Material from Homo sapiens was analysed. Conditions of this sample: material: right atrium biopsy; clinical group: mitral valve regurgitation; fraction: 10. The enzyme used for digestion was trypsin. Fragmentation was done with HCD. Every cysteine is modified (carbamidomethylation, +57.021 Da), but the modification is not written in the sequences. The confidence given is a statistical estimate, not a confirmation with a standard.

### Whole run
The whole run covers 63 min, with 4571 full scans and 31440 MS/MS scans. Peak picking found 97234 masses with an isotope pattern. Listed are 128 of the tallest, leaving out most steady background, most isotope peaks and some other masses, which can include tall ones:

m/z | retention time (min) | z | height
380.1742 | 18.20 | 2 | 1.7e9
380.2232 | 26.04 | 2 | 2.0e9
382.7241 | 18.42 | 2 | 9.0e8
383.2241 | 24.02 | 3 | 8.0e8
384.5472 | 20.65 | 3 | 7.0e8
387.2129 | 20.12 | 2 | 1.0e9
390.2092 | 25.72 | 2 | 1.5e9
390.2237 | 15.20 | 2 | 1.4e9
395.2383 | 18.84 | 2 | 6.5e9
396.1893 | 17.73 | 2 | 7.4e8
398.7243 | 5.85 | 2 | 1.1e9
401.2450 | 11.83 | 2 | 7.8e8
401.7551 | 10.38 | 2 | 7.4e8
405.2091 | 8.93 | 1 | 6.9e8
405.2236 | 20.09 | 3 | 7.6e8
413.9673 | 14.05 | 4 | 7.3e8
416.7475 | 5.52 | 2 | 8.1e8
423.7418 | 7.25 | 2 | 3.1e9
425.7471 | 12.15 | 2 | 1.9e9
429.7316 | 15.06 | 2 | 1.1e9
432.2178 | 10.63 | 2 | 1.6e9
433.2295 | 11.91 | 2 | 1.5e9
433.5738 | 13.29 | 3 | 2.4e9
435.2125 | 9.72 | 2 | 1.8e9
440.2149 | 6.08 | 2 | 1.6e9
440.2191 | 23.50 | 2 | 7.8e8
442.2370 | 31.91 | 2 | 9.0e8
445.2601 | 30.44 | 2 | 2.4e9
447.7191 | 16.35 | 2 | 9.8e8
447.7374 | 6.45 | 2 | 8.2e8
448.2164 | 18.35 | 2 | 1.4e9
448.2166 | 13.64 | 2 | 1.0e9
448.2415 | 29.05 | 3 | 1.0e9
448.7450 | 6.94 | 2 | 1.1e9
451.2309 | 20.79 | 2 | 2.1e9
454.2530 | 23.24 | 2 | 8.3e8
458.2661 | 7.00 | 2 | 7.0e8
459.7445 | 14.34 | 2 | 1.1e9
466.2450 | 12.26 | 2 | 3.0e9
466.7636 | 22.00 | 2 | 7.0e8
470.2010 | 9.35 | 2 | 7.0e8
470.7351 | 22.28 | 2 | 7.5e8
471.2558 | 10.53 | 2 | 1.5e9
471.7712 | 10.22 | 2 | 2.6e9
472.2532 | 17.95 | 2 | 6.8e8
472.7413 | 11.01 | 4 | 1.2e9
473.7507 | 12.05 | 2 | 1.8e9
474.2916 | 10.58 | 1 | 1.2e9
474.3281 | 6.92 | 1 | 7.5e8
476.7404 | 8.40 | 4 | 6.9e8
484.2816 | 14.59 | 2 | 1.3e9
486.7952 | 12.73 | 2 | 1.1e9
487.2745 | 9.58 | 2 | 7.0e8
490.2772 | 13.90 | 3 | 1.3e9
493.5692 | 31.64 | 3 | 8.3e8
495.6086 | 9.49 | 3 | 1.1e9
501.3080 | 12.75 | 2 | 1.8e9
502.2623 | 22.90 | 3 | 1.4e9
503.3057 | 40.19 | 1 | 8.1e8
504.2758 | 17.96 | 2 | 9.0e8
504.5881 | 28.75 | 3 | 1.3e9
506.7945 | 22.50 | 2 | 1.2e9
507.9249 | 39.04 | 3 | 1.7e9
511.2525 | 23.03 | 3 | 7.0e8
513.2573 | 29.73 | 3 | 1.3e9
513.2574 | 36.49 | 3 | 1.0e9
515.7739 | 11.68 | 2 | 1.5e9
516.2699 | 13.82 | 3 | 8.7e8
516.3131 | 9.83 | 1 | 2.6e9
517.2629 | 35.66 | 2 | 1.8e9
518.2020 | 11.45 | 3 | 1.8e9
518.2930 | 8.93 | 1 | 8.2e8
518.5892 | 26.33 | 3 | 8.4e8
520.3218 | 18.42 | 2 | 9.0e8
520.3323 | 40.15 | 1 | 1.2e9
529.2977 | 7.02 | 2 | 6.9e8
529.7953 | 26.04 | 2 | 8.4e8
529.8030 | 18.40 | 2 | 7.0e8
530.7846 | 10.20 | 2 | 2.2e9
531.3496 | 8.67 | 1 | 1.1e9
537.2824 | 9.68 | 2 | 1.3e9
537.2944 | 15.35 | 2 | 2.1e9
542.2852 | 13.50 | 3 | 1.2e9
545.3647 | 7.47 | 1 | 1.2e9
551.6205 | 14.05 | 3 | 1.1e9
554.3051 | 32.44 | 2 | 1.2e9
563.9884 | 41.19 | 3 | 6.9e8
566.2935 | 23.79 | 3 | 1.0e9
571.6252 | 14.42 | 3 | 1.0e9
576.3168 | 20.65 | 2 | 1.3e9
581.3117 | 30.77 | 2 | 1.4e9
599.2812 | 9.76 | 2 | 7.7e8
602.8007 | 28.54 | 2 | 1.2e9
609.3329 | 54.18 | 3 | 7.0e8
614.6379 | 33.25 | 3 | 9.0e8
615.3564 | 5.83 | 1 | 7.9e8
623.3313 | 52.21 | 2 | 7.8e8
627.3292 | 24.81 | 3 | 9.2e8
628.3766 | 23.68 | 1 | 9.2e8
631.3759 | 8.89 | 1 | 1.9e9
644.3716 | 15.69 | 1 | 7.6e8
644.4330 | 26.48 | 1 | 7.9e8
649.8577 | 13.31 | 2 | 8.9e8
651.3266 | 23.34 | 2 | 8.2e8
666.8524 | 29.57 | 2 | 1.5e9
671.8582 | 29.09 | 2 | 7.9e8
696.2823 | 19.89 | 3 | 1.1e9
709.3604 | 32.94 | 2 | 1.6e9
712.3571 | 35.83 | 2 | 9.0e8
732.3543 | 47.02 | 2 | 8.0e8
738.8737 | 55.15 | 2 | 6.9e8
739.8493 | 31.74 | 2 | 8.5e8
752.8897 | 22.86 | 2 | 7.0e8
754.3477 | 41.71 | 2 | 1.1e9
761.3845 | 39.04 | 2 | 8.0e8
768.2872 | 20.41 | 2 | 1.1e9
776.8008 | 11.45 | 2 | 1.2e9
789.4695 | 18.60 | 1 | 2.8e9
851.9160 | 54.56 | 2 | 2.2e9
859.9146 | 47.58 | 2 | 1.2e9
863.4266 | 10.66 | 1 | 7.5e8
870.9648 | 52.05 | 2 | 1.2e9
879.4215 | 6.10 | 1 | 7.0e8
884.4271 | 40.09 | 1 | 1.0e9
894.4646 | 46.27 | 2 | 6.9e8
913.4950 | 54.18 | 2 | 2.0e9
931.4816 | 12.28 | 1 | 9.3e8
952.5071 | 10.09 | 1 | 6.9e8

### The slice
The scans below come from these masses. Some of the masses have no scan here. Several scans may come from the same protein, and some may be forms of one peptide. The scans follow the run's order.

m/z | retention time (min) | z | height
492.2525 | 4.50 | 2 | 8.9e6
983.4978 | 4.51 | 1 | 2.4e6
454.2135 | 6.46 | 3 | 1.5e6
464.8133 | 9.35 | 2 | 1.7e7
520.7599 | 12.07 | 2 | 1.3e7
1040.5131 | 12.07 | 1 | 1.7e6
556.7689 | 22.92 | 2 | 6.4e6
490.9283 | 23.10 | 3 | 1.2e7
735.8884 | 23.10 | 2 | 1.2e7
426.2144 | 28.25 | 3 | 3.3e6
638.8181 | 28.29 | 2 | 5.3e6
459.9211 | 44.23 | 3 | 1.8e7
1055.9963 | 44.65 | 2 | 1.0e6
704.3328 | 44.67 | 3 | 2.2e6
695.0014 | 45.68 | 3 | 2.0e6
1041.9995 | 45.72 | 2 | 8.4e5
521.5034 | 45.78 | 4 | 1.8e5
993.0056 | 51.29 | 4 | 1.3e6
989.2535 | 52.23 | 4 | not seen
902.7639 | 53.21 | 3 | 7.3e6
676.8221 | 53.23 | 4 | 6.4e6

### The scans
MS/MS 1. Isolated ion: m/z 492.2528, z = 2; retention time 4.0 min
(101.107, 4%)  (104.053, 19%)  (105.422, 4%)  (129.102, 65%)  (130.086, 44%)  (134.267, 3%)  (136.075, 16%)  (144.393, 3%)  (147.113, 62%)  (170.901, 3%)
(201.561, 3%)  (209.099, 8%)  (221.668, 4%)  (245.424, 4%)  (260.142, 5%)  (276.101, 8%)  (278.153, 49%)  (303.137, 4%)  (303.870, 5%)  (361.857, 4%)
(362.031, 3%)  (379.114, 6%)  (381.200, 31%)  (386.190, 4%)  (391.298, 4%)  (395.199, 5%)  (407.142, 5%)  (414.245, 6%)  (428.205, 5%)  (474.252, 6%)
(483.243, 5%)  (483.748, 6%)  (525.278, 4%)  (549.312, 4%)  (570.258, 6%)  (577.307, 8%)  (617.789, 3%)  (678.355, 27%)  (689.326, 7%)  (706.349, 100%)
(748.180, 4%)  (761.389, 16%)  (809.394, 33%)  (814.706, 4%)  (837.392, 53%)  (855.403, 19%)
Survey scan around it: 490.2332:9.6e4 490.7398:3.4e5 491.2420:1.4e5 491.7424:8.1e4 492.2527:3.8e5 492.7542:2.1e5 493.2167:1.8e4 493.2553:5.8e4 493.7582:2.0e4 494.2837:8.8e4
Explained peaks:
m/z 147.113: y1
m/z 278.153: y2
m/z 570.258: y4
m/z 414.245: b3
m/z 577.307: b4
m/z 706.349: b5
m/z 837.392: b6
m/z 129.102: y1-18
m/z 130.086: y1-17
m/z 260.142: y2-18
m/z 689.326: b5-17
m/z 549.312: a4
m/z 678.355: a5
m/z 809.394: a6
m/z 483.243: p-18^2+
m/z 101.107: imm. K
m/z 104.053: imm. M
m/z 136.075: imm. Y
Rank 1: RKEYEMK (very likely, 90%)
Source protein: Alpha-2-macroglobulin (A2M, P01023) (or a close relative)

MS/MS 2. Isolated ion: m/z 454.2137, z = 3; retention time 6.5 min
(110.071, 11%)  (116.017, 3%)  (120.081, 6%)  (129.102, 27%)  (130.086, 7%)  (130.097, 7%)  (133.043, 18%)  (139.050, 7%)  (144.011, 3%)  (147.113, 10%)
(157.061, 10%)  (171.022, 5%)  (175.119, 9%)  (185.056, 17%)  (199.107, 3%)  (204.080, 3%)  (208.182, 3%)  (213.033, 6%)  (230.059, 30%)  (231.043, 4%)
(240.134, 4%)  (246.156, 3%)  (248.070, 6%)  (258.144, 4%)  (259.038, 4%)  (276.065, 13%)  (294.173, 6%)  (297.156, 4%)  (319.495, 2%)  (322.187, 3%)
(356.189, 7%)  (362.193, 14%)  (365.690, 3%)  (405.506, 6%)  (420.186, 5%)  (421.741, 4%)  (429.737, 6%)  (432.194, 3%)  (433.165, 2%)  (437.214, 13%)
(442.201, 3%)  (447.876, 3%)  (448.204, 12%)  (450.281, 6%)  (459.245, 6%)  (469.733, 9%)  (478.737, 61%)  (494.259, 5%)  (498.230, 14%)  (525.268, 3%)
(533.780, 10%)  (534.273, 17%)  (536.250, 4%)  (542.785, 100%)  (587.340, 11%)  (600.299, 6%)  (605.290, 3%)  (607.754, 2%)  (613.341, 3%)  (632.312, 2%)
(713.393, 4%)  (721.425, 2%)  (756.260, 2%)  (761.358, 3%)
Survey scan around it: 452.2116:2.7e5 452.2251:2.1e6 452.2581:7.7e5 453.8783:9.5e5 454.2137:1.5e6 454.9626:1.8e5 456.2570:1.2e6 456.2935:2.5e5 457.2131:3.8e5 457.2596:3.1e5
Explained peaks:
m/z 147.113: y1
m/z 450.281: y3
m/z 587.340: y4
m/z 294.173: y4^2+
m/z 429.737: y6^2+
m/z 494.259: y7^2+
m/z 542.785: y8^2+
m/z 362.193: y8^3+
m/z 600.299: y9^2+
m/z 276.065: b2
m/z 129.102: y1-18
m/z 130.086: y1-17
m/z 533.780: y8-18^2+
m/z 534.273: y8-17^2+
m/z 756.260: b6-17
m/z 133.043: a1
m/z 248.070: a2
m/z 447.876: p-18^3+
m/z 448.204: p-17^3+
m/z 498.230: internal DPER
m/z 110.071: imm. H
m/z 120.081: imm. F
Rank 1: CDPERDHFRK via the M+1 peak (near certain, 99%)
Source protein: Protein unc-45 homolog B (UNC45B, Q8IWX7)

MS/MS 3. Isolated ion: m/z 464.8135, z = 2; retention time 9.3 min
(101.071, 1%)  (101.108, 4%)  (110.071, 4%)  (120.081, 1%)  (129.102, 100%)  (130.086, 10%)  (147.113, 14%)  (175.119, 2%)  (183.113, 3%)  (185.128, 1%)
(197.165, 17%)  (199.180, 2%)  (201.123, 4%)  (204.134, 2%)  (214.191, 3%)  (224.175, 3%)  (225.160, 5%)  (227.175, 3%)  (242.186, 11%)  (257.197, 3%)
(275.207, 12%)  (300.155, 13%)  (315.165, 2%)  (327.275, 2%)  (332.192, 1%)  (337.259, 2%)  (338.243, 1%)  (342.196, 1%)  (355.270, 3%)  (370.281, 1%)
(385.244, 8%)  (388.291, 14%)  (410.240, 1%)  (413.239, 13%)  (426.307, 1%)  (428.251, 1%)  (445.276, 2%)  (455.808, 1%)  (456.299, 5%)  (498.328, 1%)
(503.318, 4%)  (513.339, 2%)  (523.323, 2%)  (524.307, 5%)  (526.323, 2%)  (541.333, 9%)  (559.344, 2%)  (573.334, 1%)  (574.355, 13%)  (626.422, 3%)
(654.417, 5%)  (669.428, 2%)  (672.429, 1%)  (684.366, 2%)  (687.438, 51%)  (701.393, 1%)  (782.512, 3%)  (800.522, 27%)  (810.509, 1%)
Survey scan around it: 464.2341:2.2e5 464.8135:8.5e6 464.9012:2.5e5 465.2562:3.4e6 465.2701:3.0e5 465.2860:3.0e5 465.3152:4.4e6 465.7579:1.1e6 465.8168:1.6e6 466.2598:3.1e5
Explained peaks:
m/z 147.113: y1
m/z 275.207: y2
m/z 388.291: y3
m/z 503.318: y4
m/z 574.355: y5
m/z 687.438: y6
m/z 800.522: y7
m/z 242.186: b2
m/z 355.270: b3
m/z 426.307: b4
m/z 541.333: b5
m/z 654.417: b6
m/z 782.512: b7
m/z 129.102: y1-18
m/z 130.086: y1-17
m/z 257.197: y2-18
m/z 370.281: y3-18
m/z 669.428: y6-18
m/z 224.175: b2-18
m/z 225.160: b2-17
m/z 337.259: b3-18
m/z 338.243: b3-17
m/z 523.323: b5-18
m/z 524.307: b5-17
m/z 101.108: a1
m/z 214.191: a2
m/z 327.275: a3
m/z 513.339: a5
m/z 626.422: a6
m/z 455.808: p-18^2+
m/z 456.299: p-17^2+
m/z 185.128: internal IA
m/z 199.180: internal II-28
m/z 227.175: internal II
m/z 300.155: internal IAD
m/z 413.239: internal IIAD
m/z 428.251: internal ADIK
Rank 1: KIIADIKK (toss-up, 50%); alternatively KLLADLKK (toss-up, 50%)
Source protein: Melanoma inhibitory activity protein 2 (MIA2, Q96PC5) (or a close relative)

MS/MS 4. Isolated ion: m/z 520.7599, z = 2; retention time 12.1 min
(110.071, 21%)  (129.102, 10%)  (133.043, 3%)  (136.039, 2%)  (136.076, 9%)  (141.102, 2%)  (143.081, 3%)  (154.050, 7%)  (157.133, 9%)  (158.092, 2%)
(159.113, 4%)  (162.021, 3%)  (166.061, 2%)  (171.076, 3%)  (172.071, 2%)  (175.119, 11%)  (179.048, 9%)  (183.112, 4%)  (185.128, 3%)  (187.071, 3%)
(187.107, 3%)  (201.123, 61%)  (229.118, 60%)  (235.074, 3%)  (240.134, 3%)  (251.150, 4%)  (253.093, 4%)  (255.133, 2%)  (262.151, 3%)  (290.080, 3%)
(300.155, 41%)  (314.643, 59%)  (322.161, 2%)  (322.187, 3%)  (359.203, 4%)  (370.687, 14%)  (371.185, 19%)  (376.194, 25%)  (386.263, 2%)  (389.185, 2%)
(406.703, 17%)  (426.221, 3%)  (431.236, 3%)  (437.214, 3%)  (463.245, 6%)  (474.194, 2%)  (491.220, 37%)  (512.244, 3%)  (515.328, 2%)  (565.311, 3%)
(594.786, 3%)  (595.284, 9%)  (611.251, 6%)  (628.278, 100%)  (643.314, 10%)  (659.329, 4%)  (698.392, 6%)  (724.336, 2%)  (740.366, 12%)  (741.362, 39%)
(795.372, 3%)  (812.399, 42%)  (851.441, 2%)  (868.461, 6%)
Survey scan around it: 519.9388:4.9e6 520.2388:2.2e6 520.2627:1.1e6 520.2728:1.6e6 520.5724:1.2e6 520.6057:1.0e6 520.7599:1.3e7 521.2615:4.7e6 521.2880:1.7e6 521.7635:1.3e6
Explained peaks:
m/z 175.119: y1
m/z 262.151: y2
m/z 376.194: y3
m/z 491.220: y4
m/z 628.278: y5
m/z 314.643: y5^2+
m/z 741.362: y6
m/z 371.185: y6^2+
m/z 812.399: y7
m/z 406.703: y7^2+
m/z 463.245: y8^2+
m/z 229.118: b2
m/z 300.155: b3
m/z 158.092: y1-17
m/z 474.194: y4-17
m/z 611.251: y5-17
m/z 724.336: y6-17
m/z 795.372: y7-17
m/z 201.123: a2
m/z 512.244: p-17^2+
m/z 157.133: internal LA-28
m/z 185.128: internal LA
m/z 251.150: internal IH
m/z 253.093: internal HD
m/z 322.187: internal AIH
m/z 437.214: internal AIHD
m/z 110.071: imm. H
Rank 1: DLAIHDNSR (near certain, 99%)
Source protein: Protein unc-45 homolog B (UNC45B, Q8IWX7)

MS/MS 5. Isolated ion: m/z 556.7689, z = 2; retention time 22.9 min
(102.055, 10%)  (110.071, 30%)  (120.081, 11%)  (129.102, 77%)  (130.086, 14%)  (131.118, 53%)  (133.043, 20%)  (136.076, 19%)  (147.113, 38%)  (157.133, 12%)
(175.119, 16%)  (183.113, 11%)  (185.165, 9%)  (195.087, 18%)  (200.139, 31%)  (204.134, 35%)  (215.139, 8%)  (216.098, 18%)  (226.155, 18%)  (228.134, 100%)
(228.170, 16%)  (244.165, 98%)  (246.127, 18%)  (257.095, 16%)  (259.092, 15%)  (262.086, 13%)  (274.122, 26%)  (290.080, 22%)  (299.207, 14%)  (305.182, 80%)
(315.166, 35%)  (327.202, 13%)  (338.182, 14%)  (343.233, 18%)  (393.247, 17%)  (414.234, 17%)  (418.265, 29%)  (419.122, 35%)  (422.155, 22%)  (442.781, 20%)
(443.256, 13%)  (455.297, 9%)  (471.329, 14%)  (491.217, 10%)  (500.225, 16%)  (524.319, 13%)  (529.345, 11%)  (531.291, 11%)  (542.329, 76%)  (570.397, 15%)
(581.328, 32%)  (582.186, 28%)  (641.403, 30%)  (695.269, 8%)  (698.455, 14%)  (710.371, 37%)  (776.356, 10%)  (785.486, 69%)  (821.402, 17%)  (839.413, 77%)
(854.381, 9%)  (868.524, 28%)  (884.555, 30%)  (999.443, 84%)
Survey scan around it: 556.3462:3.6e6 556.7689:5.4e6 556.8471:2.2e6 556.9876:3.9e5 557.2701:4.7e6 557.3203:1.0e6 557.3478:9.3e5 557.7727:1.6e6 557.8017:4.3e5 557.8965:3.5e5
Explained peaks:
m/z 147.113: y1
m/z 204.134: y2
m/z 305.182: y3
m/z 418.265: y4
m/z 581.328: y5
m/z 710.371: y6
m/z 839.413: y7
m/z 999.443: y8
m/z 500.225: y8^2+
m/z 274.122: b2
m/z 695.269: b5
m/z 129.102: y1-18
m/z 130.086: y1-17
m/z 821.402: y7-18
m/z 491.217: y8-18^2+
m/z 246.127: a2
m/z 419.122: internal CEE
m/z 422.155: internal EEY
m/z 582.186: internal CEEY
m/z 102.055: imm. E
m/z 133.043: imm. C(cam)
m/z 136.076: imm. Y
Rank 1: ICEEYITGK (near certain, 99%)
Source protein: Protein unc-45 homolog B (UNC45B, Q8IWX7)
Likely co-fragmented peptide: GGIVSQVKVPK [z=2] - b3 228.134, y2 244.165, b4 327.202, y3 343.233, b5 414.234, y4 471.329, y5 570.397, y6 698.455, y7 785.486, b9 868.524, y8 884.555

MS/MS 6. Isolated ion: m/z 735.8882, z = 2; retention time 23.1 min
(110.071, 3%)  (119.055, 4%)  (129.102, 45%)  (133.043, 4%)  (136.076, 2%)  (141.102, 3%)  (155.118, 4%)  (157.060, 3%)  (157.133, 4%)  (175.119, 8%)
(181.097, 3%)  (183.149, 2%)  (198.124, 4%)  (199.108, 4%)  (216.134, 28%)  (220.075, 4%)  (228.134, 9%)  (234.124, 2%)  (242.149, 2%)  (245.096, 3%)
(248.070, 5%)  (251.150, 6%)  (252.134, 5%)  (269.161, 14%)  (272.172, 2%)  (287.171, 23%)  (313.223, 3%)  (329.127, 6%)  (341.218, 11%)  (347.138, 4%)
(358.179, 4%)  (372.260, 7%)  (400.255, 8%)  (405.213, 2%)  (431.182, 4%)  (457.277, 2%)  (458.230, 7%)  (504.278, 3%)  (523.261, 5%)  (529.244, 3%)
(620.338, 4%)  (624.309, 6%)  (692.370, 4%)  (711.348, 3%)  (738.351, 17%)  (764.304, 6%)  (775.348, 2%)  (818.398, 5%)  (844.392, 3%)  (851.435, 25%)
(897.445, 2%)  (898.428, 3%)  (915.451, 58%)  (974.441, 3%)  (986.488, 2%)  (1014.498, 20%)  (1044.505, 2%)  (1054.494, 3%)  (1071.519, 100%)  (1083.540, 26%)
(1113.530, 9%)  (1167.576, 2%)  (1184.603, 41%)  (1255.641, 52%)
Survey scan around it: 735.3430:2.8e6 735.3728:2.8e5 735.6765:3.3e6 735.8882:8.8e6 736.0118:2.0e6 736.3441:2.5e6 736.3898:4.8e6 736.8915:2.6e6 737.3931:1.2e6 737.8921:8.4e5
Explained peaks:
m/z 175.119: y1
m/z 523.261: y4
m/z 624.309: y5
m/z 738.351: y6
m/z 851.435: y7
m/z 1014.498: y8
m/z 1071.519: y9
m/z 1184.603: y10
m/z 1255.641: y11
m/z 692.370: y12^2+
m/z 216.134: b2
m/z 287.171: b3
m/z 400.255: b4
m/z 457.277: b5
m/z 620.338: b6
m/z 1054.494: y9-17
m/z 1167.576: y10-17
m/z 198.124: b2-18
m/z 199.108: b2-17
m/z 269.161: b3-18
m/z 372.260: a4
m/z 228.134: internal LN
m/z 242.149: internal AIG
m/z 313.223: internal KAI
m/z 405.213: internal AIGY
m/z 136.076: imm. Y
Rank 1: SKAIGYLNTGYQR (near certain, 99%)
Source protein: Alpha-2-macroglobulin (A2M, P01023)

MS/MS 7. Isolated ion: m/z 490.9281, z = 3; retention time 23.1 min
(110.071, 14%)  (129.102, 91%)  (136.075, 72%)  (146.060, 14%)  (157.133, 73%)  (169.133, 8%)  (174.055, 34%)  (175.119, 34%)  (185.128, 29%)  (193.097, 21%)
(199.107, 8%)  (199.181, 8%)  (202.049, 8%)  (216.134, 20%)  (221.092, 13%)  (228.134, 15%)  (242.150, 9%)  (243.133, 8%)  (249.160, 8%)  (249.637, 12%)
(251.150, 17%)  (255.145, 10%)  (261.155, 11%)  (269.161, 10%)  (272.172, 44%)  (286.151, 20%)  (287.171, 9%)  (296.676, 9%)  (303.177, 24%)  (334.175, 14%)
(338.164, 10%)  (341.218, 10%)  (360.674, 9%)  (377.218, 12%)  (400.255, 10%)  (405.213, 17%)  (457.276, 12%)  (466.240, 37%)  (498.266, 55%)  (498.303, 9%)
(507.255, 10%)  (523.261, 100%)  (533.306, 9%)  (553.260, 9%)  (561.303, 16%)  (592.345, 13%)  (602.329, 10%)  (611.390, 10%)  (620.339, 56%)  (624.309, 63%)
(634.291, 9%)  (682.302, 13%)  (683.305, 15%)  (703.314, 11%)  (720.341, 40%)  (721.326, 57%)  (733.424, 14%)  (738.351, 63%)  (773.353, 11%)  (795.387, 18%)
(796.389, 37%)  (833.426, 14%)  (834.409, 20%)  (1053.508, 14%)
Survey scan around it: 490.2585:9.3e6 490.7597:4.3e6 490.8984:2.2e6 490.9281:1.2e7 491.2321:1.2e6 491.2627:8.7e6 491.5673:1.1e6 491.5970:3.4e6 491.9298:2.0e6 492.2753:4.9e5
The same neutral mass as scan 6, in a different charge state and at about the same time. Recurring here: that scan's b3, b4, b5, b6, y1, y4, y5 and y6.
Explained peaks:
m/z 175.119: y1
m/z 303.177: y2
m/z 466.240: y3
m/z 523.261: y4
m/z 624.309: y5
m/z 738.351: y6
m/z 216.134: b2
m/z 287.171: b3
m/z 400.255: b4
m/z 457.276: b5
m/z 620.339: b6
m/z 733.424: b7
m/z 286.151: y2-17
m/z 720.341: y6-18
m/z 721.326: y6-17
m/z 360.674: y6-18^2+
m/z 833.426: y7-18
m/z 834.409: y7-17
m/z 1053.508: y9-18
m/z 199.107: b2-17
m/z 269.161: b3-18
m/z 602.329: b6-18
m/z 592.345: a6
m/z 157.133: internal AI-28
m/z 185.128: internal AI
m/z 193.097: internal GY-28
m/z 221.092: internal GY
m/z 228.134: internal LN
m/z 242.150: internal AIG
m/z 334.175: internal IGY
m/z 405.213: internal AIGY
m/z 136.075: imm. Y
Rank 1: SKAIGYLNTGYQR (near certain, 99%)
Source protein: Alpha-2-macroglobulin (A2M, P01023)

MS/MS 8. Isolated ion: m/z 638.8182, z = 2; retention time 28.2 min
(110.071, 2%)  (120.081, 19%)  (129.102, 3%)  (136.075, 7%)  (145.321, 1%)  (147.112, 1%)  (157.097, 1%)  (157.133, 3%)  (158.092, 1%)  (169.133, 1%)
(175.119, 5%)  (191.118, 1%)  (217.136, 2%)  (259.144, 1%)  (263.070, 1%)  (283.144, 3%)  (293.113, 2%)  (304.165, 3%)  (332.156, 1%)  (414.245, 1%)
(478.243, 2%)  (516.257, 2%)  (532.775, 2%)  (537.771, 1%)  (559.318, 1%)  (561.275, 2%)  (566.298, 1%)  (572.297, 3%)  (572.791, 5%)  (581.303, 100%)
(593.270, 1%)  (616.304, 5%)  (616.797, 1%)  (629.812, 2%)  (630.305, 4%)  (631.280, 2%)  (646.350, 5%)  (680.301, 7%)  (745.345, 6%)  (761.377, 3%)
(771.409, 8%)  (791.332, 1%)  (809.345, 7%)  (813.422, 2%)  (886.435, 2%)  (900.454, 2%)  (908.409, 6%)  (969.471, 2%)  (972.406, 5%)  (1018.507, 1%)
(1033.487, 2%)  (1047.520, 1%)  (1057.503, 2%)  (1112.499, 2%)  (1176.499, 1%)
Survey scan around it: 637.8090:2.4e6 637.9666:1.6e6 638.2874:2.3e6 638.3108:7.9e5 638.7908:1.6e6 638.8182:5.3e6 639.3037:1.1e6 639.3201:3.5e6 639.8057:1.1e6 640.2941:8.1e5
Explained peaks:
m/z 175.119: y1
m/z 559.318: y5
m/z 646.350: y6
m/z 761.377: y7
m/z 532.775: y9^2+
m/z 581.303: y10^2+
m/z 516.257: b4
m/z 631.280: b5
m/z 158.092: y1-17
m/z 900.454: y8-17
m/z 1047.520: y9-17
m/z 572.297: y10-18^2+
m/z 572.791: y10-17^2+
m/z 332.156: a3
m/z 629.812: p-18^2+
m/z 630.305: p-17^2+
m/z 120.081: imm. F
Rank 1: DPFRDSPLSSR (near certain, 99%)
Source protein: Heat shock protein beta-8 (HSPB8, Q9UJY1)

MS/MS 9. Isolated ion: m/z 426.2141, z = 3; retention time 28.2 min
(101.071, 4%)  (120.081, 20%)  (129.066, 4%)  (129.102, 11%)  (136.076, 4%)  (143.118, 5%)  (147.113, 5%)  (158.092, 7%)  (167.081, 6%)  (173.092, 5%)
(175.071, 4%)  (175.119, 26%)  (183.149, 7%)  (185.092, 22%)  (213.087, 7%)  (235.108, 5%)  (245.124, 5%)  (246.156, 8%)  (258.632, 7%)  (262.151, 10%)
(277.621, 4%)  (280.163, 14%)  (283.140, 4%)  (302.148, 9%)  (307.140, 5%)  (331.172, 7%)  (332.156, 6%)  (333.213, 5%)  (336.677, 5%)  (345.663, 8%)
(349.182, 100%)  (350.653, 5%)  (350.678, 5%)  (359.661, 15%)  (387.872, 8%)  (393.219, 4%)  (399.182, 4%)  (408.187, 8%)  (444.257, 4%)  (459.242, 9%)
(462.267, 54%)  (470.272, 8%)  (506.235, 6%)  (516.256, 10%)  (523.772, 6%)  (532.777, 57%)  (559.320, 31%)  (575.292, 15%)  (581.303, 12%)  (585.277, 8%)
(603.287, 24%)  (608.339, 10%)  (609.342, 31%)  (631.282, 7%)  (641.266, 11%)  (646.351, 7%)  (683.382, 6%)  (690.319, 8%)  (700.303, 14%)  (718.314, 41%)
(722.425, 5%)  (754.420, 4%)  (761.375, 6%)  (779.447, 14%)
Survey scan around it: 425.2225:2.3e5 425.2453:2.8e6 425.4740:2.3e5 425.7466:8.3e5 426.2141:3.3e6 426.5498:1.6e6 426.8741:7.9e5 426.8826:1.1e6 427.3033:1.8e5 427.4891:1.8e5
The same neutral mass as scan 8, in a different charge state and at about the same time. Recurring here: that scan's b4, b5, y1, y5, y6, y7, y9^2+ and y10^2+.
Explained peaks:
m/z 175.119: y1
m/z 262.151: y2
m/z 349.182: y3
m/z 462.267: y4
m/z 559.320: y5
m/z 280.163: y5^2+
m/z 646.351: y6
m/z 761.375: y7
m/z 459.242: y8^2+
m/z 532.777: y9^2+
m/z 581.303: y10^2+
m/z 387.872: y10^3+
m/z 213.087: b2
m/z 516.256: b4
m/z 258.632: b4^2+
m/z 631.282: b5
m/z 718.314: b6
m/z 359.661: b6^2+
m/z 408.187: b7^2+
m/z 158.092: y1-17
m/z 245.124: y2-17
m/z 331.172: y3-18
m/z 444.257: y4-18
m/z 523.772: y9-18^2+
m/z 307.140: b5-18^2+
m/z 700.303: b6-18
m/z 350.653: b6-18^2+
m/z 399.182: b7-18^2+
m/z 185.092: a2
m/z 332.156: a3
m/z 603.287: a5
m/z 690.319: a6
m/z 175.071: internal SS
m/z 506.235: internal FRDS
m/z 120.081: imm. F
Rank 1: DPFRDSPLSSR (near certain, 99%)
Source protein: Heat shock protein beta-8 (HSPB8, Q9UJY1)

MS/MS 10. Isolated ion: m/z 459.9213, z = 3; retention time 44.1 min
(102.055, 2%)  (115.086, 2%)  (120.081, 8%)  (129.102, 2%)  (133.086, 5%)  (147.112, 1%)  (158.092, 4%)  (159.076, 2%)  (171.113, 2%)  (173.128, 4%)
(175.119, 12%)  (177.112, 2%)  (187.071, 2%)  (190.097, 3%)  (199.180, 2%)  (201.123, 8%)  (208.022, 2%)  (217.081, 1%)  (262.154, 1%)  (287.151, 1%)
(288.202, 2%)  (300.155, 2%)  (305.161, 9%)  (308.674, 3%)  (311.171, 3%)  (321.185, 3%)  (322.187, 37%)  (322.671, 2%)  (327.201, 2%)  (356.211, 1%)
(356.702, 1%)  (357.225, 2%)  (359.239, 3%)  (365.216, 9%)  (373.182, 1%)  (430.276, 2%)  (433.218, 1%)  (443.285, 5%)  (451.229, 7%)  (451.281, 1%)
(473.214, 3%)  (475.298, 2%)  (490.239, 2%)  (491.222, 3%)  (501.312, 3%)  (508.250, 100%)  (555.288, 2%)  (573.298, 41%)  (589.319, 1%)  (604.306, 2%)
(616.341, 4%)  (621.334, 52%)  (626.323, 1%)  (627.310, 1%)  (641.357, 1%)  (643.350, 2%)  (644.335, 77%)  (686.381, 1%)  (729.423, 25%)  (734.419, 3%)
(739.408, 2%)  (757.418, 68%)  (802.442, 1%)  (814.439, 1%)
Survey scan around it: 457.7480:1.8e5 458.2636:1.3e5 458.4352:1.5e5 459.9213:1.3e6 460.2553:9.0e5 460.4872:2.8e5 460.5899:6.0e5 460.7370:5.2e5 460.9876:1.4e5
Explained peaks:
m/z 175.119: y1
m/z 322.187: y2
m/z 451.229: y3
m/z 508.250: y4
m/z 621.334: y5
m/z 311.171: y5^2+
m/z 734.419: y6
m/z 589.319: y10^2+
m/z 201.123: b2
m/z 357.225: b3
m/z 573.298: b5
m/z 287.151: b5^2+
m/z 644.335: b6
m/z 322.671: b6^2+
m/z 757.418: b7
m/z 158.092: y1-17
m/z 305.161: y2-17
m/z 433.218: y3-18
m/z 490.239: y4-18
m/z 491.222: y4-17
m/z 604.306: y5-17
m/z 555.288: b5-18
m/z 626.323: b6-18
m/z 627.310: b6-17
m/z 739.408: b7-18
m/z 173.128: a2
m/z 616.341: a6
m/z 729.423: a7
m/z 159.076: internal DA-28
m/z 171.113: internal LG
m/z 187.071: internal DA
m/z 217.081: internal TD
m/z 300.155: internal DAL
m/z 373.182: internal RTD
m/z 102.055: imm. E
m/z 120.081: imm. F
Rank 1: SLRTDALLGEFR (near certain, 99%)
Source protein: Dysferlin (DYSF, O75923)

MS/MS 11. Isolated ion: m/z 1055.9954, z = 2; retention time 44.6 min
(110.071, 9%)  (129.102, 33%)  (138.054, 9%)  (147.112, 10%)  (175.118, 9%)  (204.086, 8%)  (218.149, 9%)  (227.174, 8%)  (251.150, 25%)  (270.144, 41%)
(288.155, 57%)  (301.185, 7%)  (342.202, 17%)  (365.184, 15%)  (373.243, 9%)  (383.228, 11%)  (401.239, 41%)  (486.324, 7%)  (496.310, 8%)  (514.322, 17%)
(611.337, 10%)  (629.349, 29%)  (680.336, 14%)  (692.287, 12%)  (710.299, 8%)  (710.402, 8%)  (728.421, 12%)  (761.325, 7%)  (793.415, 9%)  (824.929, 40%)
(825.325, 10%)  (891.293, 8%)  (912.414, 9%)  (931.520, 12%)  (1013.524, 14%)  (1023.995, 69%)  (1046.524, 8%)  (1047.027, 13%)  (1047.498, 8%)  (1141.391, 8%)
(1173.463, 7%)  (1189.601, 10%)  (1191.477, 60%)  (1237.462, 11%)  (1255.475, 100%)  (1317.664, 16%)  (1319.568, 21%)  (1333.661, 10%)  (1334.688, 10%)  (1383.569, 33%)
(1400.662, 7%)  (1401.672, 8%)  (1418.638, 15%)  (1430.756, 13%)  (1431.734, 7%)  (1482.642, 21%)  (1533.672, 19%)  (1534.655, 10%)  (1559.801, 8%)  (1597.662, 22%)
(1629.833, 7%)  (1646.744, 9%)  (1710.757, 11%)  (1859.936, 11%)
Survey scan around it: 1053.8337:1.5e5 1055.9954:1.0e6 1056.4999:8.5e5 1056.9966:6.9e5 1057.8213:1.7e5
Explained peaks:
m/z 147.112: y1
m/z 218.149: y2
m/z 365.184: y3
m/z 710.299: y6
m/z 825.325: y7
m/z 1255.475: y10
m/z 1383.569: y11
m/z 692.287: y11^2+
m/z 1482.642: y12
m/z 1597.662: y13
m/z 1710.757: y14
m/z 912.414: y15^2+
m/z 288.155: b3
m/z 401.239: b4
m/z 514.322: b5
m/z 629.349: b6
m/z 728.421: b7
m/z 129.102: y1-18
m/z 301.185: y3-64
m/z 761.325: y7-64
m/z 1141.391: y9-17
m/z 1191.477: y10-64
m/z 1237.462: y10-18
m/z 1319.568: y11-64
m/z 1418.638: y12-64
m/z 1533.672: y13-64
m/z 1646.744: y14-64
m/z 270.144: b3-18
m/z 383.228: b4-18
m/z 496.310: b5-18
m/z 611.337: b6-18
m/z 710.402: b7-18
m/z 373.243: a4
m/z 486.324: a5
m/z 1023.995: p-64^2+
m/z 227.174: internal IL
m/z 342.202: internal LLD
Rank 1: SSILLDVKPW(+31.99)DDETDM(+15.99)AK (very likely, 85%)
Source protein: Elongation factor 1-beta (EEF1B2, P24534)

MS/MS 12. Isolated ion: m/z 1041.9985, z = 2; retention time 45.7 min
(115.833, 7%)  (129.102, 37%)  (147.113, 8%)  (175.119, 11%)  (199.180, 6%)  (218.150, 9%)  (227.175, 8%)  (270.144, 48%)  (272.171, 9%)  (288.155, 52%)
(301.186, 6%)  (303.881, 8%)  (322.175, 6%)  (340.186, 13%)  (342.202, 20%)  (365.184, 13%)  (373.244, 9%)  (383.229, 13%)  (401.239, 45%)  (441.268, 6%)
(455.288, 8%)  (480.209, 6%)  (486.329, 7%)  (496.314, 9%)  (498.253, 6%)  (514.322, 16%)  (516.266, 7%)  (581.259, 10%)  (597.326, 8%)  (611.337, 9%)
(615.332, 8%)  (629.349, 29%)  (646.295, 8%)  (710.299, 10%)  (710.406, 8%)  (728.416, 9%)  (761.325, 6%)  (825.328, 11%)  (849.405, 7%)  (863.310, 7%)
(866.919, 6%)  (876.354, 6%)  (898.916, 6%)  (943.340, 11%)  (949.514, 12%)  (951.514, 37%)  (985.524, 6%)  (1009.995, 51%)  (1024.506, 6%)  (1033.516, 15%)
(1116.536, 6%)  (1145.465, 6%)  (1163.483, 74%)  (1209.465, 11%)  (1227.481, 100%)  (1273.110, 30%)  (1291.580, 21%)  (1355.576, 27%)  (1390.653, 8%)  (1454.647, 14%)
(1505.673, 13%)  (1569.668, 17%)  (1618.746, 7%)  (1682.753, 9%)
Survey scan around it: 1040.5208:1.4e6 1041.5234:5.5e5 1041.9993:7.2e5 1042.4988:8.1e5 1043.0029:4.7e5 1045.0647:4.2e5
Compared with scan 11, the neutral mass is about 27.99 Da lighter. Recurring here: that scan's b5, b6, b7, y1, y2, y3, y6 and y7. Moved by the same mass: scan 11's y10 to 1227.481, y11 to 1355.576, y12 to 1454.647, y13 to 1569.668, y14 to 1682.753.
Explained peaks:
m/z 147.113: y1
m/z 218.150: y2
m/z 365.184: y3
m/z 480.209: y4
m/z 581.259: y5
m/z 710.299: y6
m/z 825.328: y7
m/z 1227.481: y10
m/z 1355.576: y11
m/z 1454.647: y12
m/z 1569.668: y13
m/z 1682.753: y14
m/z 288.155: b3
m/z 401.239: b4
m/z 514.322: b5
m/z 629.349: b6
m/z 728.416: b7
m/z 129.102: y1-18
m/z 301.186: y3-64
m/z 761.325: y7-64
m/z 876.354: y8-64
m/z 1163.483: y10-64
m/z 1209.465: y10-18
m/z 1291.580: y11-64
m/z 1390.653: y12-64
m/z 1505.673: y13-64
m/z 1618.746: y14-64
m/z 270.144: b3-18
m/z 383.229: b4-18
m/z 496.314: b5-18
m/z 611.337: b6-18
m/z 710.406: b7-18
m/z 373.244: a4
m/z 486.329: a5
m/z 1009.995: p-64^2+
m/z 199.180: internal IL-28
m/z 227.175: internal IL
m/z 342.202: internal LLD
m/z 441.268: internal LLDV
m/z 455.288: internal ILLD
Rank 1: SSILLDVKPW(+3.99)DDETDM(+15.99)AK (very likely, 85%)
Source protein: Elongation factor 1-beta (EEF1B2, P24534)

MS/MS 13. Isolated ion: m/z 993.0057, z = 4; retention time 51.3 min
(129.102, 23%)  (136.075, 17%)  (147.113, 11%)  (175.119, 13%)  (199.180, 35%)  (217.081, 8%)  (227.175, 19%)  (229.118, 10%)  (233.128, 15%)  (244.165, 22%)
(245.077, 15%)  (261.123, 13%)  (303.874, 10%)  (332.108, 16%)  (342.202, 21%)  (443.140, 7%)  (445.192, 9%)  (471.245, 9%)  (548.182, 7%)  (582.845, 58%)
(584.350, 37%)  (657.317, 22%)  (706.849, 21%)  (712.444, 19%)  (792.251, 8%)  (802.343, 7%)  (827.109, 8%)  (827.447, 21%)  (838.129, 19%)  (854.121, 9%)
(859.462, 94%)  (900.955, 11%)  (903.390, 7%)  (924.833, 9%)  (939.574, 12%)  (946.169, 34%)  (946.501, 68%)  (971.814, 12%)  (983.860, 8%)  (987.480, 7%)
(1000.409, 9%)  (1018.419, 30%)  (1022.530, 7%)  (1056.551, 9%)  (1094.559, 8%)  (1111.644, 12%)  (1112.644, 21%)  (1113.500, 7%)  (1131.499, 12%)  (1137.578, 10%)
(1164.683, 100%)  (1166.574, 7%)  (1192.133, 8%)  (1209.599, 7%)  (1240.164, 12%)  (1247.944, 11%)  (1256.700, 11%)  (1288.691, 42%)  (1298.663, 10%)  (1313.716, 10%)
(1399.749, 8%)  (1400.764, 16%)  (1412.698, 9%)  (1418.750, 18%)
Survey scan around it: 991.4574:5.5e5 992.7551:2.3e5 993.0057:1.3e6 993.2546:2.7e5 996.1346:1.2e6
Explained peaks:
m/z 175.119: y1
m/z 584.350: y5
m/z 712.444: y6
m/z 939.574: y8
m/z 1164.683: y10
m/z 582.845: y10^2+
m/z 1240.164: y21^2+
m/z 827.109: y21^3+
m/z 1288.691: y22^2+
m/z 859.462: y22^3+
m/z 1418.750: y24^2+
m/z 946.169: y24^3+
m/z 983.860: y25^3+
m/z 227.175: b2
m/z 342.202: b3
m/z 471.245: b4
m/z 802.343: b7
m/z 903.390: b8
m/z 1018.419: b9
m/z 1131.499: b10
m/z 1000.409: b9-18
m/z 1113.500: b10-18
m/z 199.180: a2
m/z 217.081: internal ES
m/z 229.118: internal LD
m/z 233.128: internal PY-28
m/z 245.077: internal DE
m/z 261.123: internal PY
m/z 332.108: internal DES
m/z 445.192: internal LDES
m/z 136.075: imm. Y
m/z 827.447: y21^3+ isotope
m/z 946.501: y24^3+ isotope
Rank 1: ILDESEDTDLPYPPPQREANIYM(+15.99)VPQNIKPALQR via the M+2 peak (very likely, 85%)
Source protein: Dysferlin (DYSF, O75923)

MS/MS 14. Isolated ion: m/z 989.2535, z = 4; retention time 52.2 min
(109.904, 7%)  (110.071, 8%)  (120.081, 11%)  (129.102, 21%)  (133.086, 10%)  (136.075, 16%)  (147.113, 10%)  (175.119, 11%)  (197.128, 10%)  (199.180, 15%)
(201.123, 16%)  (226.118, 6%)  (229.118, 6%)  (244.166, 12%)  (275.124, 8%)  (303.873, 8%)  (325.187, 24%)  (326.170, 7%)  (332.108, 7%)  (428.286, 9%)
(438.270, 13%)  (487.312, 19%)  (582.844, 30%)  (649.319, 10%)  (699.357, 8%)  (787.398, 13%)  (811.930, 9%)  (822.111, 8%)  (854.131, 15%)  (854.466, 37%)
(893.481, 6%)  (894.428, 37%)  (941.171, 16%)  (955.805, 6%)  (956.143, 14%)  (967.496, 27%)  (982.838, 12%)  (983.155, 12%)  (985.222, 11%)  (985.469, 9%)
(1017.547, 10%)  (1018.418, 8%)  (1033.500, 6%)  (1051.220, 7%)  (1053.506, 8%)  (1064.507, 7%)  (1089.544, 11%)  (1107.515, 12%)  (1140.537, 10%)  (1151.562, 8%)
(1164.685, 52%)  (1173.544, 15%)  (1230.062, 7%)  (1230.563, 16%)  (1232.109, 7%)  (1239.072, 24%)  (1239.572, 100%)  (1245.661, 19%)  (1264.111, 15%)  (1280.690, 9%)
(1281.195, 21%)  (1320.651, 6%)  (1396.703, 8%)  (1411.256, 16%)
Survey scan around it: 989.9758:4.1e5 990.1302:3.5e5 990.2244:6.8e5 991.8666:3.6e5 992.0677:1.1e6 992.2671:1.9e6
Explained peaks:
m/z 175.119: y1
m/z 1164.685: y10
m/z 582.844: y10^2+
m/z 893.481: y15^2+
m/z 822.111: y21^3+
m/z 1281.195: y22^2+
m/z 854.466: y22^3+
m/z 1411.256: y24^2+
m/z 941.171: y24^3+
m/z 1018.418: b9
m/z 199.180: a2
m/z 325.187: internal VPQ
m/z 326.170: internal DLP
m/z 332.108: internal DES
m/z 136.075: imm. Y
Rank 1: ILDESEDTDLPYPPPQREAN(+0.98)IYMVPQNIKPALQR via the M+2 peak (toss-up, 55%)
Source protein: Dysferlin (DYSF, O75923), if the peptide is right

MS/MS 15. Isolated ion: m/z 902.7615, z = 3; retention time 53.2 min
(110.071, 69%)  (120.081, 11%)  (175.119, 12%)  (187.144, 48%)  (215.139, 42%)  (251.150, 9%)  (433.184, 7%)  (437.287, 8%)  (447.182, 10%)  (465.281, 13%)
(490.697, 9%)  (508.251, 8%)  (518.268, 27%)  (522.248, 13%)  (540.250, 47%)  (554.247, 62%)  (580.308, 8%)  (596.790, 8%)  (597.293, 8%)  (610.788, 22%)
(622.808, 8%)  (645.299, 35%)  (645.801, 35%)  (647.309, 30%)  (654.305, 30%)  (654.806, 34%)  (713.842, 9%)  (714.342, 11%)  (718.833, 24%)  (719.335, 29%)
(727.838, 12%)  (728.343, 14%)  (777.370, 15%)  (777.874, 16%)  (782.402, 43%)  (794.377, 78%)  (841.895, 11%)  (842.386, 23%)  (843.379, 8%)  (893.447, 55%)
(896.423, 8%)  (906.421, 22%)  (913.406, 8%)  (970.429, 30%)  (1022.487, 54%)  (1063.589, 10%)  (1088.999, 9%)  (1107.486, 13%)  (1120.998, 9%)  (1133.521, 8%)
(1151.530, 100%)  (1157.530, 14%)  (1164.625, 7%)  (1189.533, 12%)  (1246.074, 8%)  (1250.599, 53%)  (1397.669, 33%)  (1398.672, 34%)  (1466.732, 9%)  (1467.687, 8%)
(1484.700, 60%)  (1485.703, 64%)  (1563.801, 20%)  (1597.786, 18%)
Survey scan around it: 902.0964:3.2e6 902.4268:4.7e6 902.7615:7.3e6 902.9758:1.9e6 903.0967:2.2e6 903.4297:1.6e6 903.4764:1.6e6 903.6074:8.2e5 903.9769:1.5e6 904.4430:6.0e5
Explained peaks:
m/z 175.119: y1
m/z 518.268: y4
m/z 647.309: y5
m/z 794.377: y6
m/z 893.447: y7
m/z 1022.487: y8
m/z 1151.530: y9
m/z 1250.599: y10
m/z 1397.669: y11
m/z 1484.700: y12
m/z 1597.786: y13
m/z 215.139: b2
m/z 465.281: b4
m/z 580.308: b5
m/z 913.406: b8
m/z 970.429: b9
m/z 1107.486: b10
m/z 554.247: b10^2+
m/z 610.788: b11^2+
m/z 654.305: b12^2+
m/z 727.838: b13^2+
m/z 777.370: b14^2+
m/z 841.895: b15^2+
m/z 906.421: b16^2+
m/z 1133.521: y9-18
m/z 645.299: b12-18^2+
m/z 718.833: b13-18^2+
m/z 187.144: a2
m/z 437.287: a4
m/z 251.150: internal LH
m/z 110.071: imm. H
m/z 120.081: imm. F
m/z 645.801: b12-18^2+ isotope
m/z 654.806: b12^2+ isotope
m/z 719.335: b13-18^2+ isotope
m/z 728.343: b13^2+ isotope
m/z 777.874: b14^2+ isotope
m/z 1398.672: y11 isotope
m/z 1485.703: y12 isotope
Rank 1: TLLHDM(+15.99)DAGHLSFVEEVFENQTR via the M+2 peak (near certain, 99%)
Source protein: Dysferlin (DYSF, O75923)

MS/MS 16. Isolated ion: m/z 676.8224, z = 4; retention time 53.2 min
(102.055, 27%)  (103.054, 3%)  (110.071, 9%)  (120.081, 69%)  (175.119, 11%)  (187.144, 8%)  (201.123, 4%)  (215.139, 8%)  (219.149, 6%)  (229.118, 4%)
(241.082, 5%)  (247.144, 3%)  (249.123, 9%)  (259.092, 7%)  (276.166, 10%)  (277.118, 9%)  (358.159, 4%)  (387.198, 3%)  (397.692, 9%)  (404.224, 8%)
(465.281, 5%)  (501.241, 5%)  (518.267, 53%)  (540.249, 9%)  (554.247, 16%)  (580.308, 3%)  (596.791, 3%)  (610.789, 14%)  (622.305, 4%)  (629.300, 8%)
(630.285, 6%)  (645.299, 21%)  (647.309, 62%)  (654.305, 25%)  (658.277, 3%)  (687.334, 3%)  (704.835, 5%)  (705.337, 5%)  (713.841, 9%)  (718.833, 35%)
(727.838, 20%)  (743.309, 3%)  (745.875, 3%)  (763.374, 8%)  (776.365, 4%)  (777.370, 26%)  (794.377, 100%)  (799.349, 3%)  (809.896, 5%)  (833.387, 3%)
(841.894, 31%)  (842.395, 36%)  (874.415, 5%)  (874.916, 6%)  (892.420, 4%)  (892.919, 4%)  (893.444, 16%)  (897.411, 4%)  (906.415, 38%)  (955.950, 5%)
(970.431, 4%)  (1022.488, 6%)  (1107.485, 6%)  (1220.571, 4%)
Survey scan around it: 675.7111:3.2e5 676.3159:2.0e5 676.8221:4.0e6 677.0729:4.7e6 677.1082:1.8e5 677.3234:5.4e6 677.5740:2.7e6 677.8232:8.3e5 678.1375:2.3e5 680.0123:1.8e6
Explained peaks:
m/z 175.119: y1
m/z 276.166: y2
m/z 404.224: y3
m/z 518.267: y4
m/z 647.309: y5
m/z 794.377: y6
m/z 397.692: y6^2+
m/z 893.444: y7
m/z 1022.488: y8
m/z 215.139: b2
m/z 465.281: b4
m/z 580.308: b5
m/z 970.431: b9
m/z 1107.485: b10
m/z 554.247: b10^2+
m/z 1220.571: b11
m/z 610.789: b11^2+
m/z 654.305: b12^2+
m/z 727.838: b13^2+
m/z 777.370: b14^2+
m/z 841.894: b15^2+
m/z 906.415: b16^2+
m/z 955.950: b17^2+
m/z 387.198: y3-17
m/z 501.241: y4-17
m/z 629.300: y5-18
m/z 630.285: y5-17
m/z 776.365: y6-18
m/z 645.299: b12-18^2+
m/z 718.833: b13-18^2+
m/z 897.411: b16-18^2+
m/z 187.144: a2
m/z 201.123: internal LS
m/z 219.149: internal FV-28
m/z 229.118: internal VE
m/z 241.082: internal EE-18
m/z 247.144: internal FV
m/z 249.123: internal FE-28
m/z 259.092: internal EE
m/z 277.118: internal FE
m/z 358.159: internal VEE
m/z 102.055: imm. E
m/z 110.071: imm. H
m/z 120.081: imm. F
m/z 842.395: b15^2+ isotope
Rank 1: TLLHDM(+15.99)DAGHLSFVEEVFENQTR (near certain, 99%)
Source protein: Dysferlin (DYSF, O75923)

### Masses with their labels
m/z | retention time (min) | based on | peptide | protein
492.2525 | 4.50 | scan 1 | RKEYEMK | A2M (or a close relative)
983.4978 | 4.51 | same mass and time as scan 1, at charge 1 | RKEYEMK | A2M (or a close relative)
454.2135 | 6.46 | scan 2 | CDPERDHFRK via the M+1 peak | UNC45B
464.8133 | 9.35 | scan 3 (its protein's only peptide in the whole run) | KIIADIKK (I or L uncertain) | MIA2 (or a close relative) (rests on one peptide)
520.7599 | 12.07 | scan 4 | DLAIHDNSR | UNC45B
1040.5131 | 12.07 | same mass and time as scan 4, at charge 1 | DLAIHDNSR | UNC45B
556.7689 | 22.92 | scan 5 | ICEEYITGK | UNC45B
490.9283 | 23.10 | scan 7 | SKAIGYLNTGYQR | A2M
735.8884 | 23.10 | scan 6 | SKAIGYLNTGYQR | A2M
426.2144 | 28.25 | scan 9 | DPFRDSPLSSR | HSPB8
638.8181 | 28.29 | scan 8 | DPFRDSPLSSR | HSPB8
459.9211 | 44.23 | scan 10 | SLRTDALLGEFR | DYSF
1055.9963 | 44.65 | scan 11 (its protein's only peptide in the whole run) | SSILLDVKPW(+31.99)DDETDM(+15.99)AK | EEF1B2 (rests on one peptide)
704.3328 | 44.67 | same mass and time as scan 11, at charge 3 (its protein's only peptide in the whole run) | SSILLDVKPW(+31.99)DDETDM(+15.99)AK | EEF1B2 (rests on one peptide)
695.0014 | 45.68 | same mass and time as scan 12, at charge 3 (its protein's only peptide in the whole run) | SSILLDVKPW(+3.99)DDETDM(+15.99)AK | EEF1B2 (rests on one peptide)
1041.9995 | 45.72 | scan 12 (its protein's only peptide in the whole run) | SSILLDVKPW(+3.99)DDETDM(+15.99)AK | EEF1B2 (rests on one peptide)
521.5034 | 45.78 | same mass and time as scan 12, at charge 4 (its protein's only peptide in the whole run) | SSILLDVKPW(+3.99)DDETDM(+15.99)AK | EEF1B2 (rests on one peptide)
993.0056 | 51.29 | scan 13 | ILDESEDTDLPYPPPQREANIYM(+15.99)VPQNIKPALQR via the M+2 peak | DYSF
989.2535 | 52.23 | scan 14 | ILDESEDTDLPYPPPQREAN(+0.98)IYMVPQNIKPALQR via the M+2 peak (uncertain) | DYSF, if the peptide is right
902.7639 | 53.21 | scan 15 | TLLHDM(+15.99)DAGHLSFVEEVFENQTR via the M+2 peak | DYSF
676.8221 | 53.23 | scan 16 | TLLHDM(+15.99)DAGHLSFVEEVFENQTR | DYSF

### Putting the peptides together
- Scans 1, 6 and 7: 2 peptides of Alpha-2-macroglobulin (A2M, P01023). These scans cover residues 313-319 and 1002-1014 of its 1474 residues. 1 of the peptides could also come from a close relative.
- Scans 2, 4 and 5: 3 peptides of Protein unc-45 homolog B (UNC45B, Q8IWX7). These scans cover residues 311-319 and 368-386 of its 931 residues.
- Scans 10, 13, 15 and 16: 3 peptides of Dysferlin (DYSF, O75923). These scans cover residues 291-302, 937-959 and 1298-1331 of its 2080 residues. Scan 14 may belong here too.